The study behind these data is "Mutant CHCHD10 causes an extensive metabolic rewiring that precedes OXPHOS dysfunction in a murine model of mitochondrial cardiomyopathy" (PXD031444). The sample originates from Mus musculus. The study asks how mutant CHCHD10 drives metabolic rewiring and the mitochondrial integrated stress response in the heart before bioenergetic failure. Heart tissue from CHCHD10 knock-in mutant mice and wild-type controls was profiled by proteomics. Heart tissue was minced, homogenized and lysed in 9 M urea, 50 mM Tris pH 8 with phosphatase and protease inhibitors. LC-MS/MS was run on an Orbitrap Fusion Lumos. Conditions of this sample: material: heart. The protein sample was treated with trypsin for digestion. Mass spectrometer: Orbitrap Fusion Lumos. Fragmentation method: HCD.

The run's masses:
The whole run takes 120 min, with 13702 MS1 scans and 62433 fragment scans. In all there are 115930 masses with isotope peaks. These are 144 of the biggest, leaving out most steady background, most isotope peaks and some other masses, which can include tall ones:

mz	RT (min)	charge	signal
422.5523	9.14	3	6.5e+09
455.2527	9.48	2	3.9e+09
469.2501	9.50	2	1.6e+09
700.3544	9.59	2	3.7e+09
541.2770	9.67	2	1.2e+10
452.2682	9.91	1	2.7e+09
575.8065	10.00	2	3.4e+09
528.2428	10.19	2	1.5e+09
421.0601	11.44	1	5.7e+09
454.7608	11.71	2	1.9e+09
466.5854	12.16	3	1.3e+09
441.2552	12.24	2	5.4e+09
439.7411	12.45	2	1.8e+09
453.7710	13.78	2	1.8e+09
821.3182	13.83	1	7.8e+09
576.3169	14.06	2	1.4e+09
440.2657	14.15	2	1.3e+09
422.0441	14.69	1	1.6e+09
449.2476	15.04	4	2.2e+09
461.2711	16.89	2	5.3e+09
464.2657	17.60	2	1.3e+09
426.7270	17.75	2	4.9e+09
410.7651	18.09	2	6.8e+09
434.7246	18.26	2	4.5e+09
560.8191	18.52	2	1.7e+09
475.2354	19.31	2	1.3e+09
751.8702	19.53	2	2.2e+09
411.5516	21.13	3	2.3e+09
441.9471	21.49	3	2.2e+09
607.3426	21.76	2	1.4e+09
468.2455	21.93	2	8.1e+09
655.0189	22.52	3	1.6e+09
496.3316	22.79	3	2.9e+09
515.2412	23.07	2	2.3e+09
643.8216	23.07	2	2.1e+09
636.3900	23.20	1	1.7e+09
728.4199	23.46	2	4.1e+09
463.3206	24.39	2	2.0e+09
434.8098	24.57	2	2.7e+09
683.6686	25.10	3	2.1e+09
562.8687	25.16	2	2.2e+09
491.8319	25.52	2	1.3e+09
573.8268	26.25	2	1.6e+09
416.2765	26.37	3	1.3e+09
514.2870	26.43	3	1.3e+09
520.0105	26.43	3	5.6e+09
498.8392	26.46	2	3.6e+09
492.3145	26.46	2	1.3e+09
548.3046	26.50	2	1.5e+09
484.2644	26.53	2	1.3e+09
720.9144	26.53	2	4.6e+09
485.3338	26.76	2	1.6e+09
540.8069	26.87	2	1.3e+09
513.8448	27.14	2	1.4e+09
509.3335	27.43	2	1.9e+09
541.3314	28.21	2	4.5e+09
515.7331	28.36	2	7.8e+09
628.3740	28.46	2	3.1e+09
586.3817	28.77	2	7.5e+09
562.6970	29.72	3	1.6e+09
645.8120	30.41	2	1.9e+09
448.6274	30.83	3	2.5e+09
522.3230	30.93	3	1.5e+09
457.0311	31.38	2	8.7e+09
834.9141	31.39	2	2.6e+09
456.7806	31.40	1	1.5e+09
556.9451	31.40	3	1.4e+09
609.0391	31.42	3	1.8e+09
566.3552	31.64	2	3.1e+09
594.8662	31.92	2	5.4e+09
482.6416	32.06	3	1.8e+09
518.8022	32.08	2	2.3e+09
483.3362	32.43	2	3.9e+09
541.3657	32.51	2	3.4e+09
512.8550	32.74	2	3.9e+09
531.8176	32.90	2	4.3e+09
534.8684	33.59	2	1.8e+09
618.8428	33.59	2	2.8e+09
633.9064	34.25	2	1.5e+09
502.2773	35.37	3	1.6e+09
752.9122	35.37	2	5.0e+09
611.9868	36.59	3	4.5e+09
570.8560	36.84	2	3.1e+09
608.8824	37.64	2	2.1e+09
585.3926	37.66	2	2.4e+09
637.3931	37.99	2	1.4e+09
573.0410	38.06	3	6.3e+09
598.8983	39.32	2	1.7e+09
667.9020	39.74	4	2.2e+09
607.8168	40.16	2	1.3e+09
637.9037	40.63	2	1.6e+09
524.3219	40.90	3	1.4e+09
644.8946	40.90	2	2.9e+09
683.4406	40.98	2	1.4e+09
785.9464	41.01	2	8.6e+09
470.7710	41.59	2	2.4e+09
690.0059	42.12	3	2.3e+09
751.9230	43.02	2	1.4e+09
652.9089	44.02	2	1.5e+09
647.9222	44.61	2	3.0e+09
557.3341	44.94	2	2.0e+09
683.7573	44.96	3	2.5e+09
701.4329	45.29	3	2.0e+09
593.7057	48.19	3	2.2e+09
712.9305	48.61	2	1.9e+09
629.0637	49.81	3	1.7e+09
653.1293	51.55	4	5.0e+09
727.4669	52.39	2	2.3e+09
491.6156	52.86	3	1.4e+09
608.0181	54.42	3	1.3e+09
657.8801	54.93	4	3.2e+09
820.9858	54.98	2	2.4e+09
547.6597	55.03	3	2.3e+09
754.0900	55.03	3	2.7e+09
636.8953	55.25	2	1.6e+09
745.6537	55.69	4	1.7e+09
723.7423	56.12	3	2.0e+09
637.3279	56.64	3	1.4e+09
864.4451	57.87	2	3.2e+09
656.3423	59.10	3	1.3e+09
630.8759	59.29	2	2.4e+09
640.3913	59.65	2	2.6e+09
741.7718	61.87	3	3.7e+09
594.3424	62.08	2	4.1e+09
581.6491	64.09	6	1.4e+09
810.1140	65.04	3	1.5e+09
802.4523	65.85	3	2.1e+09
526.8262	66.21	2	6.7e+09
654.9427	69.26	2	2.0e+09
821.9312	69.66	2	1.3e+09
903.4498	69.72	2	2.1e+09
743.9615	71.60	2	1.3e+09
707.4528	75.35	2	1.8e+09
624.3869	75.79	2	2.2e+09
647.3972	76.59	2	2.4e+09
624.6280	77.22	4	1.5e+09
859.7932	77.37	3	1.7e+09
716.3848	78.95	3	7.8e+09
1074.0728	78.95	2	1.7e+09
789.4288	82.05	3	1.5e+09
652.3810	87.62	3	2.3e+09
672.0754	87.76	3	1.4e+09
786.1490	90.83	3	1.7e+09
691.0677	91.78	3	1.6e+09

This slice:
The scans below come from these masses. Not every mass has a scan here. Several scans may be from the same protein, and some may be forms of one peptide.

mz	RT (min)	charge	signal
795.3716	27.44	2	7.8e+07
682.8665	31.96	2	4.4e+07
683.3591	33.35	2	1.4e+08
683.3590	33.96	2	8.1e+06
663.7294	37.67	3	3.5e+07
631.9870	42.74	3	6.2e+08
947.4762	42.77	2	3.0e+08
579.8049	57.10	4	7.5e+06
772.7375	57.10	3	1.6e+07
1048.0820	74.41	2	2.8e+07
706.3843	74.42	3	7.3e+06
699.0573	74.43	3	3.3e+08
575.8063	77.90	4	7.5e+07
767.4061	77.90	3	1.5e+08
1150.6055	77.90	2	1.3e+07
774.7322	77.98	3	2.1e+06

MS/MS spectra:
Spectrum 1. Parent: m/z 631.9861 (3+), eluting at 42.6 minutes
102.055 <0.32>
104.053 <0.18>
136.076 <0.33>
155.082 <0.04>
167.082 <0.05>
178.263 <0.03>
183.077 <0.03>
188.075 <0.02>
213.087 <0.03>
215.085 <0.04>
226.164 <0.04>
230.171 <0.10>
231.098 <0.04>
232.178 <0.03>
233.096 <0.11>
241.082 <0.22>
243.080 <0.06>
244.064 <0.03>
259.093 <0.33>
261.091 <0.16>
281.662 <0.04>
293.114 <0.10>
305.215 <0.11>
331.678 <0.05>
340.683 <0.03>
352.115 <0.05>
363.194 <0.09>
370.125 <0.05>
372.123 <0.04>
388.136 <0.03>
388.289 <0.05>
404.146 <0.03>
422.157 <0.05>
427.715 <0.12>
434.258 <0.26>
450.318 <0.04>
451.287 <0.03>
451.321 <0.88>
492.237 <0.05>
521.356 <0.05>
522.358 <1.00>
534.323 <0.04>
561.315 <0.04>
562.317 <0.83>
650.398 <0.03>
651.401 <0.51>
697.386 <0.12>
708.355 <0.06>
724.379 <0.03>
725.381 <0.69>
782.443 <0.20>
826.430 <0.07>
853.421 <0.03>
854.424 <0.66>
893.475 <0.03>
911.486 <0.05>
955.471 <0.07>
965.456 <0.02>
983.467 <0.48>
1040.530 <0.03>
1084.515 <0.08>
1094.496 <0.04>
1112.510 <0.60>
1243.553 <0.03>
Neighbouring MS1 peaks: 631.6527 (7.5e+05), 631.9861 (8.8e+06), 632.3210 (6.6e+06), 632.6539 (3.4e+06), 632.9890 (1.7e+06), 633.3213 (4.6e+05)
Identified fragments:
522.358 → y2
451.321 → y1
562.317 → b2
725.381 → b3
854.424 → b4
1112.510 → b6
651.401 → y3
983.467 → b5
259.093 → int EE
136.076 → imm. Y
102.055 → imm. E
434.258 → b1
241.082 → int EE-H2O
782.443 → y4
104.053 → imm. M
261.091 → int EM
697.386 → a3
233.096 → int EM-CO
305.215 → whole tag
293.114 → int YE
1084.515 → a6
826.430 → a4
955.471 → a5
243.080 → int EM-H2O
708.355 → b3-NH3
370.125 → int EEE-H2O
422.157 → int YEE
911.486 → y5
231.098 → int EE-CO
534.323 → a2
226.164 → y1^2+
1094.496 → b6-H2O
1243.553 → b7
388.136 → int EEE
893.475 → y5-H2O
404.146 → int YEE-H2O
1040.530 → y6
965.456 → b5-H2O
Possible sequences:
#1 [+304.2071]-EQYEEEMEAK[+304.2071], 99%
From: Myosin-6 (Myh6, Q02566)

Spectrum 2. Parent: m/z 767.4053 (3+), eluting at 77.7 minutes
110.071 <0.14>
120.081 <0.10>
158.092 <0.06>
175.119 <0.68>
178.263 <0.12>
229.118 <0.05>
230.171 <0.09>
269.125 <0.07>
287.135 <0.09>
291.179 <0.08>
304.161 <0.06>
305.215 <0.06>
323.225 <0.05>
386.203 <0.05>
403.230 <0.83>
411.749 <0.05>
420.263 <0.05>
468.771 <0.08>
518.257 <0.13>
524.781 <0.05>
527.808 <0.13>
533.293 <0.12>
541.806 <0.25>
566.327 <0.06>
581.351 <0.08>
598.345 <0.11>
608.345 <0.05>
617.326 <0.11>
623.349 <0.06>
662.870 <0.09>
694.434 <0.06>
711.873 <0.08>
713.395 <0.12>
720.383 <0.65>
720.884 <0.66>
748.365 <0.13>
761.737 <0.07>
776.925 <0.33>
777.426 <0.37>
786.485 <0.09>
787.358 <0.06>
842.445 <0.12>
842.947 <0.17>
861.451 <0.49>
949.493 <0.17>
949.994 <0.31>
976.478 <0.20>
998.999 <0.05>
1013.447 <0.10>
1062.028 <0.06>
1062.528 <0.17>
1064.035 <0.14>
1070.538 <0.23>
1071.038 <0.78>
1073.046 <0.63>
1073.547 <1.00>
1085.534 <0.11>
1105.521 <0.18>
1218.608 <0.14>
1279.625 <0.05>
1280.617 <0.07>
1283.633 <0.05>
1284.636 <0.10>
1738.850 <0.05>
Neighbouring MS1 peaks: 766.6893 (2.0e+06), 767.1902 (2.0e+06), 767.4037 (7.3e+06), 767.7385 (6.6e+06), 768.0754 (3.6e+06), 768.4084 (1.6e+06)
Identified fragments:
403.230 → y3
175.119 → y1
720.884 → b9^2+ isotope
720.383 → b9^2+
861.451 → y7
777.426 → b10^2+ isotope
776.925 → b10^2+
949.994 → b13^2+ isotope
541.806 → b6^2+
976.478 → y8
1105.521 → y9
949.493 → b13^2+
842.947 → b11^2+ isotope
110.071 → imm. H
1218.608 → y10
518.257 → y4
748.365 → y6
842.445 → b11^2+
533.293 → b6-NH3^2+
617.326 → y5
598.345 → b7^2+
662.870 → b8^2+
287.135 → y2-NH3
581.351 → b2-NH3
468.771 → b5-NH3^2+
711.873 → b9-NH3^2+
291.179 → b2-NH3^2+
761.737 → p-NH3^3+
305.215 → whole tag
694.434 → b3-NH3
304.161 → y2
158.092 → y1-NH3
411.749 → b4-NH3^2+
386.203 → y3-NH3
229.118 → int DL
420.263 → b4^2+
Possible sequences:
#1 [+304.2071]-HRLQNEIEDLMVDVER, 99%
From: Myosin-6 (Myh6, Q02566) (or a close relative)

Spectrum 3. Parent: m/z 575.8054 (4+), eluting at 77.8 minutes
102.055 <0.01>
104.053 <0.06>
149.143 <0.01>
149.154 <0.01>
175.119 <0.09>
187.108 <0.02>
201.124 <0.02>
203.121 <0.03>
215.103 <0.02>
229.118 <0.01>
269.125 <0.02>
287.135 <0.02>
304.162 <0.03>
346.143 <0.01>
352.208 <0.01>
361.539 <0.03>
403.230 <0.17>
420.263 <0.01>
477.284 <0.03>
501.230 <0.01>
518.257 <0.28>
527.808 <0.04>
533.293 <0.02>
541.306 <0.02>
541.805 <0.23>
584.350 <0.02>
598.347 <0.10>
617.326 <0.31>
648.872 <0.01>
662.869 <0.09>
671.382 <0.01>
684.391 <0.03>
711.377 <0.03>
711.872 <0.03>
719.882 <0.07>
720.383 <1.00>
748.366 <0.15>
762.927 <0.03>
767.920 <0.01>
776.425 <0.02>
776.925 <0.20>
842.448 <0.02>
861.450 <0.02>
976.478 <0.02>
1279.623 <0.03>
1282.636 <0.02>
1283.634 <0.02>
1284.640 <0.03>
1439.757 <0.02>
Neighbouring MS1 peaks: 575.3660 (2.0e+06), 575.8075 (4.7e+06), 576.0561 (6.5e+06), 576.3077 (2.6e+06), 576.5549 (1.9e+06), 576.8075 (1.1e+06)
The same neutral mass as scan 2, at another charge and at about the same time. Recurring here: that scan's y1, y2, y3, y4, y5, y6, y7 and y8.
Identified fragments:
720.383 → b9^2+
617.326 → y5
518.257 → y4
541.805 → b6^2+
776.925 → b10^2+
403.230 → y3
748.366 → y6
598.347 → b7^2+
175.119 → y1
662.869 → b8^2+
104.053 → imm. M
477.284 → b5^2+
711.872 → b9-NH3^2+
361.539 → b6^3+
711.377 → b9-H2O^2+
304.162 → y2
842.448 → b11^2+
215.103 → int VD
201.124 → int DL-CO
287.135 → y2-NH3
976.478 → y8
187.108 → int VD-CO
1439.757 → b9
533.293 → b6-NH3^2+
861.450 → y7
229.118 → int DL
102.055 → imm. E
501.230 → y4-NH3
346.143 → int MVD
420.263 → b4^2+
767.920 → b10-H2O^2+
Possible sequences:
#1 [+304.2071]-HRLQNEIEDLMVDVER, 99%
From: Myosin-6 (Myh6, Q02566) (or a close relative)

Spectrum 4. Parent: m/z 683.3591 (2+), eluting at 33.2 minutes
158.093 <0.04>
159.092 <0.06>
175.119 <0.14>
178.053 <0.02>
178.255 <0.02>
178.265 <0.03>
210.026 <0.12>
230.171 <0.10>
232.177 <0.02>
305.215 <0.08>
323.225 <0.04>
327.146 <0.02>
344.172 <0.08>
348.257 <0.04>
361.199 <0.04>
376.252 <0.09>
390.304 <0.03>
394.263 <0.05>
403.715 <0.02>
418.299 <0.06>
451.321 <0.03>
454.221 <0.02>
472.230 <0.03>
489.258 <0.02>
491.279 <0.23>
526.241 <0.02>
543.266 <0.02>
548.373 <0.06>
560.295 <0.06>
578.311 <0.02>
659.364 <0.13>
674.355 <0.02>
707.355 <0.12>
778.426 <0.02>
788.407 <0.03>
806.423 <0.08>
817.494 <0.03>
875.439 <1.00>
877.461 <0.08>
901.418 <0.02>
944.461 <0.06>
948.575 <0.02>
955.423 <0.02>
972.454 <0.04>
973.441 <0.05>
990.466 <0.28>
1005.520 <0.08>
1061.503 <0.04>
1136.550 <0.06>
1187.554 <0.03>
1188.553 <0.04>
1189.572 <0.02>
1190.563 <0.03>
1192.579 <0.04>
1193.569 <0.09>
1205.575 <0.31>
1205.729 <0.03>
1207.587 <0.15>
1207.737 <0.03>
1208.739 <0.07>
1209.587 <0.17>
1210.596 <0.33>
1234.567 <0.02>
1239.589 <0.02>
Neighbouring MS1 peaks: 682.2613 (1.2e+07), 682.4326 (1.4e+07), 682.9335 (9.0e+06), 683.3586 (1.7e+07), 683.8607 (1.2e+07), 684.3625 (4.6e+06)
Identified fragments:
875.439 → y7
990.466 → y8
491.279 → b2
175.119 → y1
659.364 → y5
707.355 → b4
376.252 → b1
1005.520 → b7
877.461 → b6
305.215 → whole tag
344.172 → y2-NH3
806.423 → b5
159.092 → imm. W
560.295 → y4
973.441 → y8-NH3
158.093 → y1-NH3
348.257 → a1
361.199 → y2
972.454 → y8-H2O
472.230 → y3-NH3
788.407 → y6
578.311 → b3
489.258 → y3
674.355 → p-H2O^2+
778.426 → a5
543.266 → y4-NH3
Possible sequences:
#1 [+304.2071]-AN[+0.9840]SEVAQWR, 99%
From: Myosin-6 (Myh6, Q02566) (or a close relative)

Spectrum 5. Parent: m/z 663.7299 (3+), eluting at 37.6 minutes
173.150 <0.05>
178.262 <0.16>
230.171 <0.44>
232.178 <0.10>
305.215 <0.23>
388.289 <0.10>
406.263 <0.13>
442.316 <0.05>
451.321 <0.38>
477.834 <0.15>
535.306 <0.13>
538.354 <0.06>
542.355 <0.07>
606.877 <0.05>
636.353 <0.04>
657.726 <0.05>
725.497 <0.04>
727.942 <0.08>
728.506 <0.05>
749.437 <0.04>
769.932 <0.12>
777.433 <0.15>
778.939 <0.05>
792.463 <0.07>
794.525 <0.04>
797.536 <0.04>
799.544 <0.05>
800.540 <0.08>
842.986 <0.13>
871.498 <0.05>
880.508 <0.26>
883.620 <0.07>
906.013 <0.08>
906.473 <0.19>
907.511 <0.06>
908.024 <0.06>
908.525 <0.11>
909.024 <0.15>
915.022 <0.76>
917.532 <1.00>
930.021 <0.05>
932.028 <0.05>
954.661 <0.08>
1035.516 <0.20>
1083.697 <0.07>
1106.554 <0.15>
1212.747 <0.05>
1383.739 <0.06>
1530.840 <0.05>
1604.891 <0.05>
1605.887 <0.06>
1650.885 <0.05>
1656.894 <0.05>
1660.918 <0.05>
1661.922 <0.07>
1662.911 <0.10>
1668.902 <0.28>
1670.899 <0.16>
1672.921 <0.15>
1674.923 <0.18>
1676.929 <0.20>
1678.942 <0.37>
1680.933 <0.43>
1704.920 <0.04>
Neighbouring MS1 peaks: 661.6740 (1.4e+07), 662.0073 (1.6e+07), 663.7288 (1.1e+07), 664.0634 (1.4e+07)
Identified fragments:
451.321 → y1
305.215 → whole tag
1035.516 → b6
906.473 → b5
777.433 → b4
1106.554 → b7
477.834 → y3^2+
535.306 → b2
406.263 → b1
769.932 → b8^2+
727.942 → y7^2+
954.661 → y3
792.463 → y8^2+
542.355 → y4^2+
883.620 → y2
1083.697 → y4
442.316 → y2^2+
606.877 → y5^2+
1212.747 → y5
657.726 → p-H2O^3+
749.437 → a4
636.353 → a3
Possible sequences:
#1 [+304.2071]-TEELEEAK[+304.2071]K[+304.2071], 99%
From: Myosin-6 (Myh6, Q02566) (or a close relative)

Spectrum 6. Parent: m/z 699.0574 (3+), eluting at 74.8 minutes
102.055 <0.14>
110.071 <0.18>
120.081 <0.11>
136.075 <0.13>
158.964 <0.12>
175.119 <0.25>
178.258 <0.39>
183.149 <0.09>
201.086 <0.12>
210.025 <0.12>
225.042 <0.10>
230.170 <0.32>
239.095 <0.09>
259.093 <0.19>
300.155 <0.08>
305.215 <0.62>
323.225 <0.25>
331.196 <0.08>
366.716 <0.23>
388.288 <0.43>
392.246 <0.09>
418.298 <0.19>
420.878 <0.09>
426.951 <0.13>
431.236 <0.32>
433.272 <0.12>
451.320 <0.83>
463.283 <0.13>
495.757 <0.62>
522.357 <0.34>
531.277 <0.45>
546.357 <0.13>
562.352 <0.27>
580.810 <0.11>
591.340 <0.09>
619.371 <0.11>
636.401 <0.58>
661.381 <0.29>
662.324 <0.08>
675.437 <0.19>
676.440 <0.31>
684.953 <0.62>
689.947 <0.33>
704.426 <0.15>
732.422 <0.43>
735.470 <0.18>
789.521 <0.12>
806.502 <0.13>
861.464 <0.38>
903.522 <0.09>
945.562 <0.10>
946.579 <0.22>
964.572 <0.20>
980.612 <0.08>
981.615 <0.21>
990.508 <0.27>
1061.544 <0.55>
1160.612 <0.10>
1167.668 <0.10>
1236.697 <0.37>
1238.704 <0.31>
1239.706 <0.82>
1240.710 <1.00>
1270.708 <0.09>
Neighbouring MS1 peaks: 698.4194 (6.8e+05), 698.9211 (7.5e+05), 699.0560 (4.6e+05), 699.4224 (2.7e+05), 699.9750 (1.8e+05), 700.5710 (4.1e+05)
Identified fragments:
451.320 → y1
305.215 → whole tag
636.401 → y3
1061.544 → b7
732.422 → b4
861.464 → b5
522.357 → y2
661.381 → b3
990.508 → b6
418.298 → b1
735.470 → y4
704.426 → a4
102.055 → imm. E
546.357 → b2
806.502 → y5
619.371 → y3-NH3
1160.612 → b8
300.155 → int EAV
Possible sequences:
#1 [+304.2071]-LQDAEEAVEAVNAK[+304.2071], 99%
From: Myosin-6 (Myh6, Q02566) (or a close relative)

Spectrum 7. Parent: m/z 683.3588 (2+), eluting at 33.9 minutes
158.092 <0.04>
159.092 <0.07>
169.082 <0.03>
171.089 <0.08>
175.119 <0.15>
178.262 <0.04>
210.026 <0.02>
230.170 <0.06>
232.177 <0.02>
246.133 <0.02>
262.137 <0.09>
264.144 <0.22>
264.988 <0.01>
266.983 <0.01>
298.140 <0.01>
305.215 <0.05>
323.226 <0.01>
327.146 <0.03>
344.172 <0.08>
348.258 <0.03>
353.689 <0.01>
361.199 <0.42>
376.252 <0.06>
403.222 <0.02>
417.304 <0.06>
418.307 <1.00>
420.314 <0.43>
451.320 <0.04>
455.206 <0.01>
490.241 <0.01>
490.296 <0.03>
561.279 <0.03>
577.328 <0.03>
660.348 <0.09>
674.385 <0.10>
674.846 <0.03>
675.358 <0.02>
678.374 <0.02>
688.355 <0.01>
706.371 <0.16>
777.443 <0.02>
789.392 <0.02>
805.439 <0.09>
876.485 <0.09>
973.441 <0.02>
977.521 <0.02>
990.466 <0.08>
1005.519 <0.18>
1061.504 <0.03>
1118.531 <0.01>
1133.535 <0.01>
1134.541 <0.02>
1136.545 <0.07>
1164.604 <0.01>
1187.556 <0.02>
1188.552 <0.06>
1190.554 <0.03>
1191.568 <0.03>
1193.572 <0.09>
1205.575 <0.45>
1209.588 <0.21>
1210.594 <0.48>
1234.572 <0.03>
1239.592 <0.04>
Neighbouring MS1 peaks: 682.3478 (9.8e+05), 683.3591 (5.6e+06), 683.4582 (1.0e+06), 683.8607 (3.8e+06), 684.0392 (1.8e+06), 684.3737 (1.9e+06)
Same precursor as scan 4. A modification may sit on another residue here, which would move the fragments between the two sites. The peaks in common include scan 4's b1, b7, y1, y2 and y8.
Identified fragments:
361.199 → y2
1005.519 → b7
706.371 → b4
175.119 → y1
660.348 → y5
805.439 → b5
344.172 → y2-NH3
990.466 → y8
159.092 → imm. W
376.252 → b1
305.215 → whole tag
158.092 → y1-NH3
490.296 → b2
674.846 → p-NH3^2+
577.328 → b3
561.279 → y4
348.258 → a1
678.374 → a4
973.441 → y8-NH3
977.521 → a7
789.392 → y6
777.443 → a5
490.241 → y3
688.355 → b4-H2O
Possible sequences:
#1 [+304.2071]-ANSEVAQ[+0.9840]WR, 99%
From: Myosin-6 (Myh6, Q02566) (or a close relative)

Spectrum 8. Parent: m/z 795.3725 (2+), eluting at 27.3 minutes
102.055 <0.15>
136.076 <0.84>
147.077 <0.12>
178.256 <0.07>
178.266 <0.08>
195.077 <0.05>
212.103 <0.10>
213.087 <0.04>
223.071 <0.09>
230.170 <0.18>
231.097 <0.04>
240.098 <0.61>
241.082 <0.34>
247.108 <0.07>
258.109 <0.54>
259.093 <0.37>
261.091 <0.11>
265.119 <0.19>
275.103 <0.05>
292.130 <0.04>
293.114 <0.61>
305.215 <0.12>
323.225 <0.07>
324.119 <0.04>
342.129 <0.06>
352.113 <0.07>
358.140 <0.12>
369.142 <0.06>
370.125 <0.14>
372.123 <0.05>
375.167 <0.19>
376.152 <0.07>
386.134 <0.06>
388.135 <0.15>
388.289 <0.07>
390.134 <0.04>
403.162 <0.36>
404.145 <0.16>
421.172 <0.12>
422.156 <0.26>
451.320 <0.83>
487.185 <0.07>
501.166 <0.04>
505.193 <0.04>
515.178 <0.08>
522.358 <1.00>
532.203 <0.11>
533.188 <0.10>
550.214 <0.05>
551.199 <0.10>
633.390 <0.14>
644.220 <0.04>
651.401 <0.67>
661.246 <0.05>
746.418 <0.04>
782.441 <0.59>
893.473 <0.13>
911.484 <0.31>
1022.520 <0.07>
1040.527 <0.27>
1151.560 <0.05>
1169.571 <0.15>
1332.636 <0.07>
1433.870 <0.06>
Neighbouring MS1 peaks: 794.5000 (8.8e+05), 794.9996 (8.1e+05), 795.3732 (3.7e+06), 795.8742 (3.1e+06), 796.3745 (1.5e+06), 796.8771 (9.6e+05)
Relative to scan 1, the neutral mass is about 304.21 Da lighter. The peaks in common include scan 1's y1, y2, y3, y4, y5 and y6. Shifted by that mass: that scan's b2 to 258.109, b3 to 421.172, b4 to 550.214.
Identified fragments:
522.358 → y2
136.076 → imm. Y
451.320 → y1
651.401 → y3
240.098 → b2-H2O
293.114 → int YE
782.441 → y4
258.109 → b2
259.093 → int EE
403.162 → b3-H2O
241.082 → b2-NH3
911.484 → y5
1040.527 → y6
422.156 → int YEE
265.119 → int YE-CO
404.145 → b3-NH3
1169.571 → y7
102.055 → a1
388.135 → int EEE
370.125 → int EEE-H2O
633.390 → y3-H2O
893.473 → y5-H2O
305.215 → whole tag
421.172 → b3
532.203 → b4-H2O
261.091 → int EM
533.188 → b4-NH3
551.199 → int YEEE
1022.520 → y6-H2O
1332.636 → y8
550.214 → b4
1151.560 → y7-H2O
661.246 → b5-H2O
372.123 → int EEM-H2O
275.103 → int YE-H2O
231.097 → int EE-CO
390.134 → int EEM
292.130 → int QY
Possible sequences:
#1 EQYEEEMEAK[+304.2071], 99%
From: Myosin-6 (Myh6, Q02566)

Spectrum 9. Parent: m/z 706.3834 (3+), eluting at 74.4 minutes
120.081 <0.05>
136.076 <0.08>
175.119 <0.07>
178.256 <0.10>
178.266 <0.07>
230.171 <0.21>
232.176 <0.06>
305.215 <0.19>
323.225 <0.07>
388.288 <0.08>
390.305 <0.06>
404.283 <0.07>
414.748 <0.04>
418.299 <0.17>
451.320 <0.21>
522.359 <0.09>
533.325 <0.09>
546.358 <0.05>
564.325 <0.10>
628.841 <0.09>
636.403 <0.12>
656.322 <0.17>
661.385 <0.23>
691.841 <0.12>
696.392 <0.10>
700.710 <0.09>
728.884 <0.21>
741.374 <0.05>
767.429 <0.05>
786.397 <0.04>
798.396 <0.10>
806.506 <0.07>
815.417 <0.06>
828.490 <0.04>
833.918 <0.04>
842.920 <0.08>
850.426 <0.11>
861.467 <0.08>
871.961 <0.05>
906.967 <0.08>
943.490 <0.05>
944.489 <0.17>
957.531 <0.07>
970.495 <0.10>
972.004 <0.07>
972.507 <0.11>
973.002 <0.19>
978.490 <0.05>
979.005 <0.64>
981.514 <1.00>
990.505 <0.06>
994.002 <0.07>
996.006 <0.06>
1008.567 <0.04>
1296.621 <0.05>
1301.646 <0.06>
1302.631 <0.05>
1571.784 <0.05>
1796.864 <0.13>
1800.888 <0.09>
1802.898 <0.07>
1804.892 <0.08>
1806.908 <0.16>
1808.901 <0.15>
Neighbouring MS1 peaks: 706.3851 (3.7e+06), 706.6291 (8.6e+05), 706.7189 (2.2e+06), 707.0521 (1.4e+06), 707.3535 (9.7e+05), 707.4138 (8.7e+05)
Against scan 6, this peptide measures about 21.98 Da heavier. Recurring here: scan 6's b2, b3, b5, b6, y1, y2, y3 and y5.
Identified fragments:
661.385 → b3
451.320 → y1
728.884 → y11^2+
305.215 → whole tag
418.299 → b1
636.403 → y3
850.426 → y13^2+
564.325 → y8^2+
522.359 → y2
628.841 → y9^2+
700.710 → p-NH3^3+
861.467 → b5
957.531 → y6
806.506 → y5
990.505 → b6
390.305 → a1
546.358 → b2
1571.784 → y12
786.397 → y12^2+
Possible sequences:
#1 [+304.2071]-LQDAEEAVEAVNAK[+304.2071] and a sodium ion in place of a proton (+21.982 Da), position not fixed by the fragments, 90%
From: Myosin-6 (Myh6, Q02566) (or a close relative)

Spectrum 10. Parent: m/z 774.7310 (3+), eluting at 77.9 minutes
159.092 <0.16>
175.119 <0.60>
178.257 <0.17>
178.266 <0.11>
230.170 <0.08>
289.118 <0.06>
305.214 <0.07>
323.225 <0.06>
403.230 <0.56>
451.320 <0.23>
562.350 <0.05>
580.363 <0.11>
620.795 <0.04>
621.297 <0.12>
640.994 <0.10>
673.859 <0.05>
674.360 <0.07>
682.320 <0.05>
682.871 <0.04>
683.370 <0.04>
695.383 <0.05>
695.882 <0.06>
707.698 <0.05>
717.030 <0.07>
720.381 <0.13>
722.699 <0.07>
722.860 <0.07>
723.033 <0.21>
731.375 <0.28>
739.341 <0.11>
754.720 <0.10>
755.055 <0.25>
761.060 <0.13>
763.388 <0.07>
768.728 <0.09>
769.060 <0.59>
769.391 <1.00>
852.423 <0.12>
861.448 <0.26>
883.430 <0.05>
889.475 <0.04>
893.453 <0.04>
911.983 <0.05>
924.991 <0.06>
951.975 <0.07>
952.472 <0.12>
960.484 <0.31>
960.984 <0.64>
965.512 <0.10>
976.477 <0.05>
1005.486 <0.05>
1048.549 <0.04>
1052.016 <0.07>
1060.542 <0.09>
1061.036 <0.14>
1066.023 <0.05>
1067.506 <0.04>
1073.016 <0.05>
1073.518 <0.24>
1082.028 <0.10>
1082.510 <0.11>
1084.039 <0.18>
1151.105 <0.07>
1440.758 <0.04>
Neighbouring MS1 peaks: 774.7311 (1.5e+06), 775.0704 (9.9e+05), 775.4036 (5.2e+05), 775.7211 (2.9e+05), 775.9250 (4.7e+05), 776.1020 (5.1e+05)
Identified fragments:
769.391 → p-NH3^3+ isotope
960.984 → b13^2+ isotope
175.119 → y1
769.060 → p-NH3^3+
403.230 → y3
960.484 → b13^2+
731.375 → b9^2+
861.448 → y7
952.472 → b13-NH3^2+ isotope
580.363 → b2-H2O
768.728 → p-H2O^3+
305.214 → whole tag
674.360 → b8^2+ isotope
951.975 → b13-NH3^2+
722.860 → b9-NH3^2+
976.477 → y8
1066.023 → b15-NH3^2+
673.859 → b8^2+
Possible sequences:
#1 [+304.2071]-HRLQNEIEDLMVDVER and a sodium ion in place of a proton (+21.982 Da), position not fixed by the fragments, 30%
From: Myosin-6 (Myh6, Q02566) (or a close relative), if the peptide is right

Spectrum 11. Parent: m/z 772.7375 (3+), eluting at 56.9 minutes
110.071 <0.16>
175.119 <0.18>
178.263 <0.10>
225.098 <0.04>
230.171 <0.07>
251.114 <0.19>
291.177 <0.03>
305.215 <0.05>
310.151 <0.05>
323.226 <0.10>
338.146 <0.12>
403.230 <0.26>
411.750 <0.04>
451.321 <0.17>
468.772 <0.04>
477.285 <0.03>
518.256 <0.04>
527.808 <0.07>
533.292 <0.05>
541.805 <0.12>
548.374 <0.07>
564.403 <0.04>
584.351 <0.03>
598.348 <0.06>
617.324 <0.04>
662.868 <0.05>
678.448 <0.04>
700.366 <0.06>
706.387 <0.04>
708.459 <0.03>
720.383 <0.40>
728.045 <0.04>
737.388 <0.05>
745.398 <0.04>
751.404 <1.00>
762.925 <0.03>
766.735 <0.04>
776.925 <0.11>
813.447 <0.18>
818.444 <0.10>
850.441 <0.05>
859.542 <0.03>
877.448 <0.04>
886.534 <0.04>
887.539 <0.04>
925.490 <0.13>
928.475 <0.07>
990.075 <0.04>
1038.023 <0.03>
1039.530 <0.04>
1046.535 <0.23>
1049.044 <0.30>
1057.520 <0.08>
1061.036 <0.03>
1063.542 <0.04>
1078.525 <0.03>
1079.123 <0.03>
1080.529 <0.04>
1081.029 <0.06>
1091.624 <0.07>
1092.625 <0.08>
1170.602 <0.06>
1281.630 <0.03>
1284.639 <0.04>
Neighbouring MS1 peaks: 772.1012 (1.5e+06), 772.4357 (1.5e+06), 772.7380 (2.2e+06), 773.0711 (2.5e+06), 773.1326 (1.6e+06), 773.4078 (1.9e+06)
Against scan 2, the neutral mass is about 16.00 Da heavier. The peaks in common include scan 2's b7^2+, b8^2+, b9^2+, b10^2+, y1, y3, y4 and y5. Moved by the same mass, divided by the ion's charge: scan 2's b11^2+ to 850.441, y7 to 877.448.
Identified fragments:
751.404 → p-CH4SO^3+
720.383 → b9^2+
403.230 → y3
813.447 → y7-CH4SO
175.119 → y1
110.071 → imm. H
541.805 → b6^2+
776.925 → b10^2+
1057.520 → y9-CH4SO
928.475 → y8-CH4SO
598.348 → b7^2+
1170.602 → y10-CH4SO
700.366 → y6-CH4SO
533.292 → b6-NH3^2+
662.868 → b8^2+
305.215 → whole tag
850.441 → b11^2+
877.448 → y7
411.750 → b4-NH3^2+
617.324 → y5
518.256 → y4
468.772 → b5-NH3^2+
766.735 → p-H2O^3+
291.177 → b2-NH3^2+
477.285 → b5^2+
Possible sequences:
#1 [+304.2071]-HRLQNEIEDLM[+15.9949]VDVER, 99%
From: Myosin-6 (Myh6, Q02566) (or a close relative)

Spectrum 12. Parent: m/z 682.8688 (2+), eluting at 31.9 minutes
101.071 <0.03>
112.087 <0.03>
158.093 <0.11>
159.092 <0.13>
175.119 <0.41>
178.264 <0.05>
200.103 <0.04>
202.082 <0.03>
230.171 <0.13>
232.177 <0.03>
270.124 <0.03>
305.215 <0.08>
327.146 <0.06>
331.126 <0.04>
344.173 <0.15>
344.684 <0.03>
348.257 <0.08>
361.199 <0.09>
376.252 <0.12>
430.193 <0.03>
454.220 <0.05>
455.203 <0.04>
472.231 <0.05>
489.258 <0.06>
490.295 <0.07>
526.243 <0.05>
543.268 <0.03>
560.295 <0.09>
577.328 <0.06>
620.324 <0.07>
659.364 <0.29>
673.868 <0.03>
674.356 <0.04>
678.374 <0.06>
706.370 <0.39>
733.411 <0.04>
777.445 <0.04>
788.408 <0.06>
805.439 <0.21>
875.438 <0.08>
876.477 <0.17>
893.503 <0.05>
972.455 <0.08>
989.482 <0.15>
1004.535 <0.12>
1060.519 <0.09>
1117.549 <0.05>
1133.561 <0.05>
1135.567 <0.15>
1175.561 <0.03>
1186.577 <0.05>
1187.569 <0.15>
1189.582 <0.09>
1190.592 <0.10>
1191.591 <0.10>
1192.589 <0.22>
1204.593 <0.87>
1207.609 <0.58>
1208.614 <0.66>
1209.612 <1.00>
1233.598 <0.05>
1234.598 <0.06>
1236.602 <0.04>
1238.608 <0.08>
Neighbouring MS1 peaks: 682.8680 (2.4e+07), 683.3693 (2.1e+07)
Relative to scan 7, the neutral mass is about 0.98 Da lighter. The peaks in common include scan 7's b1, b2, b3, b4, b5, y1 and y2. Shifted by that mass: that scan's b7 to 1004.535, y3 to 489.258, y4 to 560.295, y5 to 659.364, y6 to 788.408.
Identified fragments:
175.119 → y1
706.370 → b4
659.364 → y5
805.439 → b5
876.477 → b6
989.482 → y8
344.173 → y2-NH3
159.092 → imm. W
376.252 → b1
1004.535 → b7
158.093 → y1-NH3
361.199 → y2
560.295 → y4
305.215 → whole tag
875.438 → y7
348.257 → a1
972.455 → y8-NH3
490.295 → b2
577.328 → b3
788.408 → y6
678.374 → a4
489.258 → y3
472.231 → y3-NH3
674.356 → p-NH3^2+
777.445 → a5
331.126 → int NSE
101.071 → imm. Q
112.087 → imm. R-NH3
543.268 → y4-NH3
430.193 → int NSEV
673.868 → p-H2O^2+
Possible sequences:
#1 [+304.2071]-ANSEVAQWR, 99%
From: Myosin-6 (Myh6, Q02566) (or a close relative)

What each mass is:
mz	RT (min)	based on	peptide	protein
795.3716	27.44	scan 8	EQYEEEMEAK[+304.2071]	Myh6
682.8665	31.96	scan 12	[+304.2071]-ANSEVAQWR	Myh6 (or a close relative)
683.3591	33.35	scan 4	[+304.2071]-AN[+0.9840]SEVAQWR	Myh6 (or a close relative)
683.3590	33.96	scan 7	[+304.2071]-ANSEVAQ[+0.9840]WR	Myh6 (or a close relative)
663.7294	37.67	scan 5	[+304.2071]-TEELEEAK[+304.2071]K[+304.2071]	Myh6 (or a close relative)
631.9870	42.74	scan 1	[+304.2071]-EQYEEEMEAK[+304.2071]	Myh6
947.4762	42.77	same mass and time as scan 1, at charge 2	[+304.2071]-EQYEEEMEAK[+304.2071]	Myh6
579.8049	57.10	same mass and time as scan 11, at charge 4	[+304.2071]-HRLQNEIEDLM[+15.9949]VDVER	Myh6 (or a close relative)
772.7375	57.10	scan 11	[+304.2071]-HRLQNEIEDLM[+15.9949]VDVER	Myh6 (or a close relative)
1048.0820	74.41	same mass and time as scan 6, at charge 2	[+304.2071]-LQDAEEAVEAVNAK[+304.2071]	Myh6 (or a close relative)
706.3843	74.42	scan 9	[+304.2071]-LQDAEEAVEAVNAK[+304.2071] + a sodium ion in place of a proton (+21.982 Da) (site open)	Myh6 (or a close relative)
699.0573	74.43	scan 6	[+304.2071]-LQDAEEAVEAVNAK[+304.2071]	Myh6 (or a close relative)
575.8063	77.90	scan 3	[+304.2071]-HRLQNEIEDLMVDVER	Myh6 (or a close relative)
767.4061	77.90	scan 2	[+304.2071]-HRLQNEIEDLMVDVER	Myh6 (or a close relative)
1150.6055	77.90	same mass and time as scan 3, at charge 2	[+304.2071]-HRLQNEIEDLMVDVER	Myh6 (or a close relative)
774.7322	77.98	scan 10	[+304.2071]-HRLQNEIEDLMVDVER with a sodium ion in place of a proton (+21.982 Da) (unlocalised) (only a guess)	Myh6 (or a close relative), if the peptide is right

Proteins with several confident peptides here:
- Scans 1, 2, 3, 4, 5, 6, 7, 8, 9, 11 and 12: 5 peptides of Myosin-6 (Myh6, Q02566). These scans cover residues 1347-1356, 1366-1374, 1385-1393, 1399-1412 and 1421-1436 of its 1938 residues. 4 of the peptides could also come from a close relative. Scan 10 may belong here too.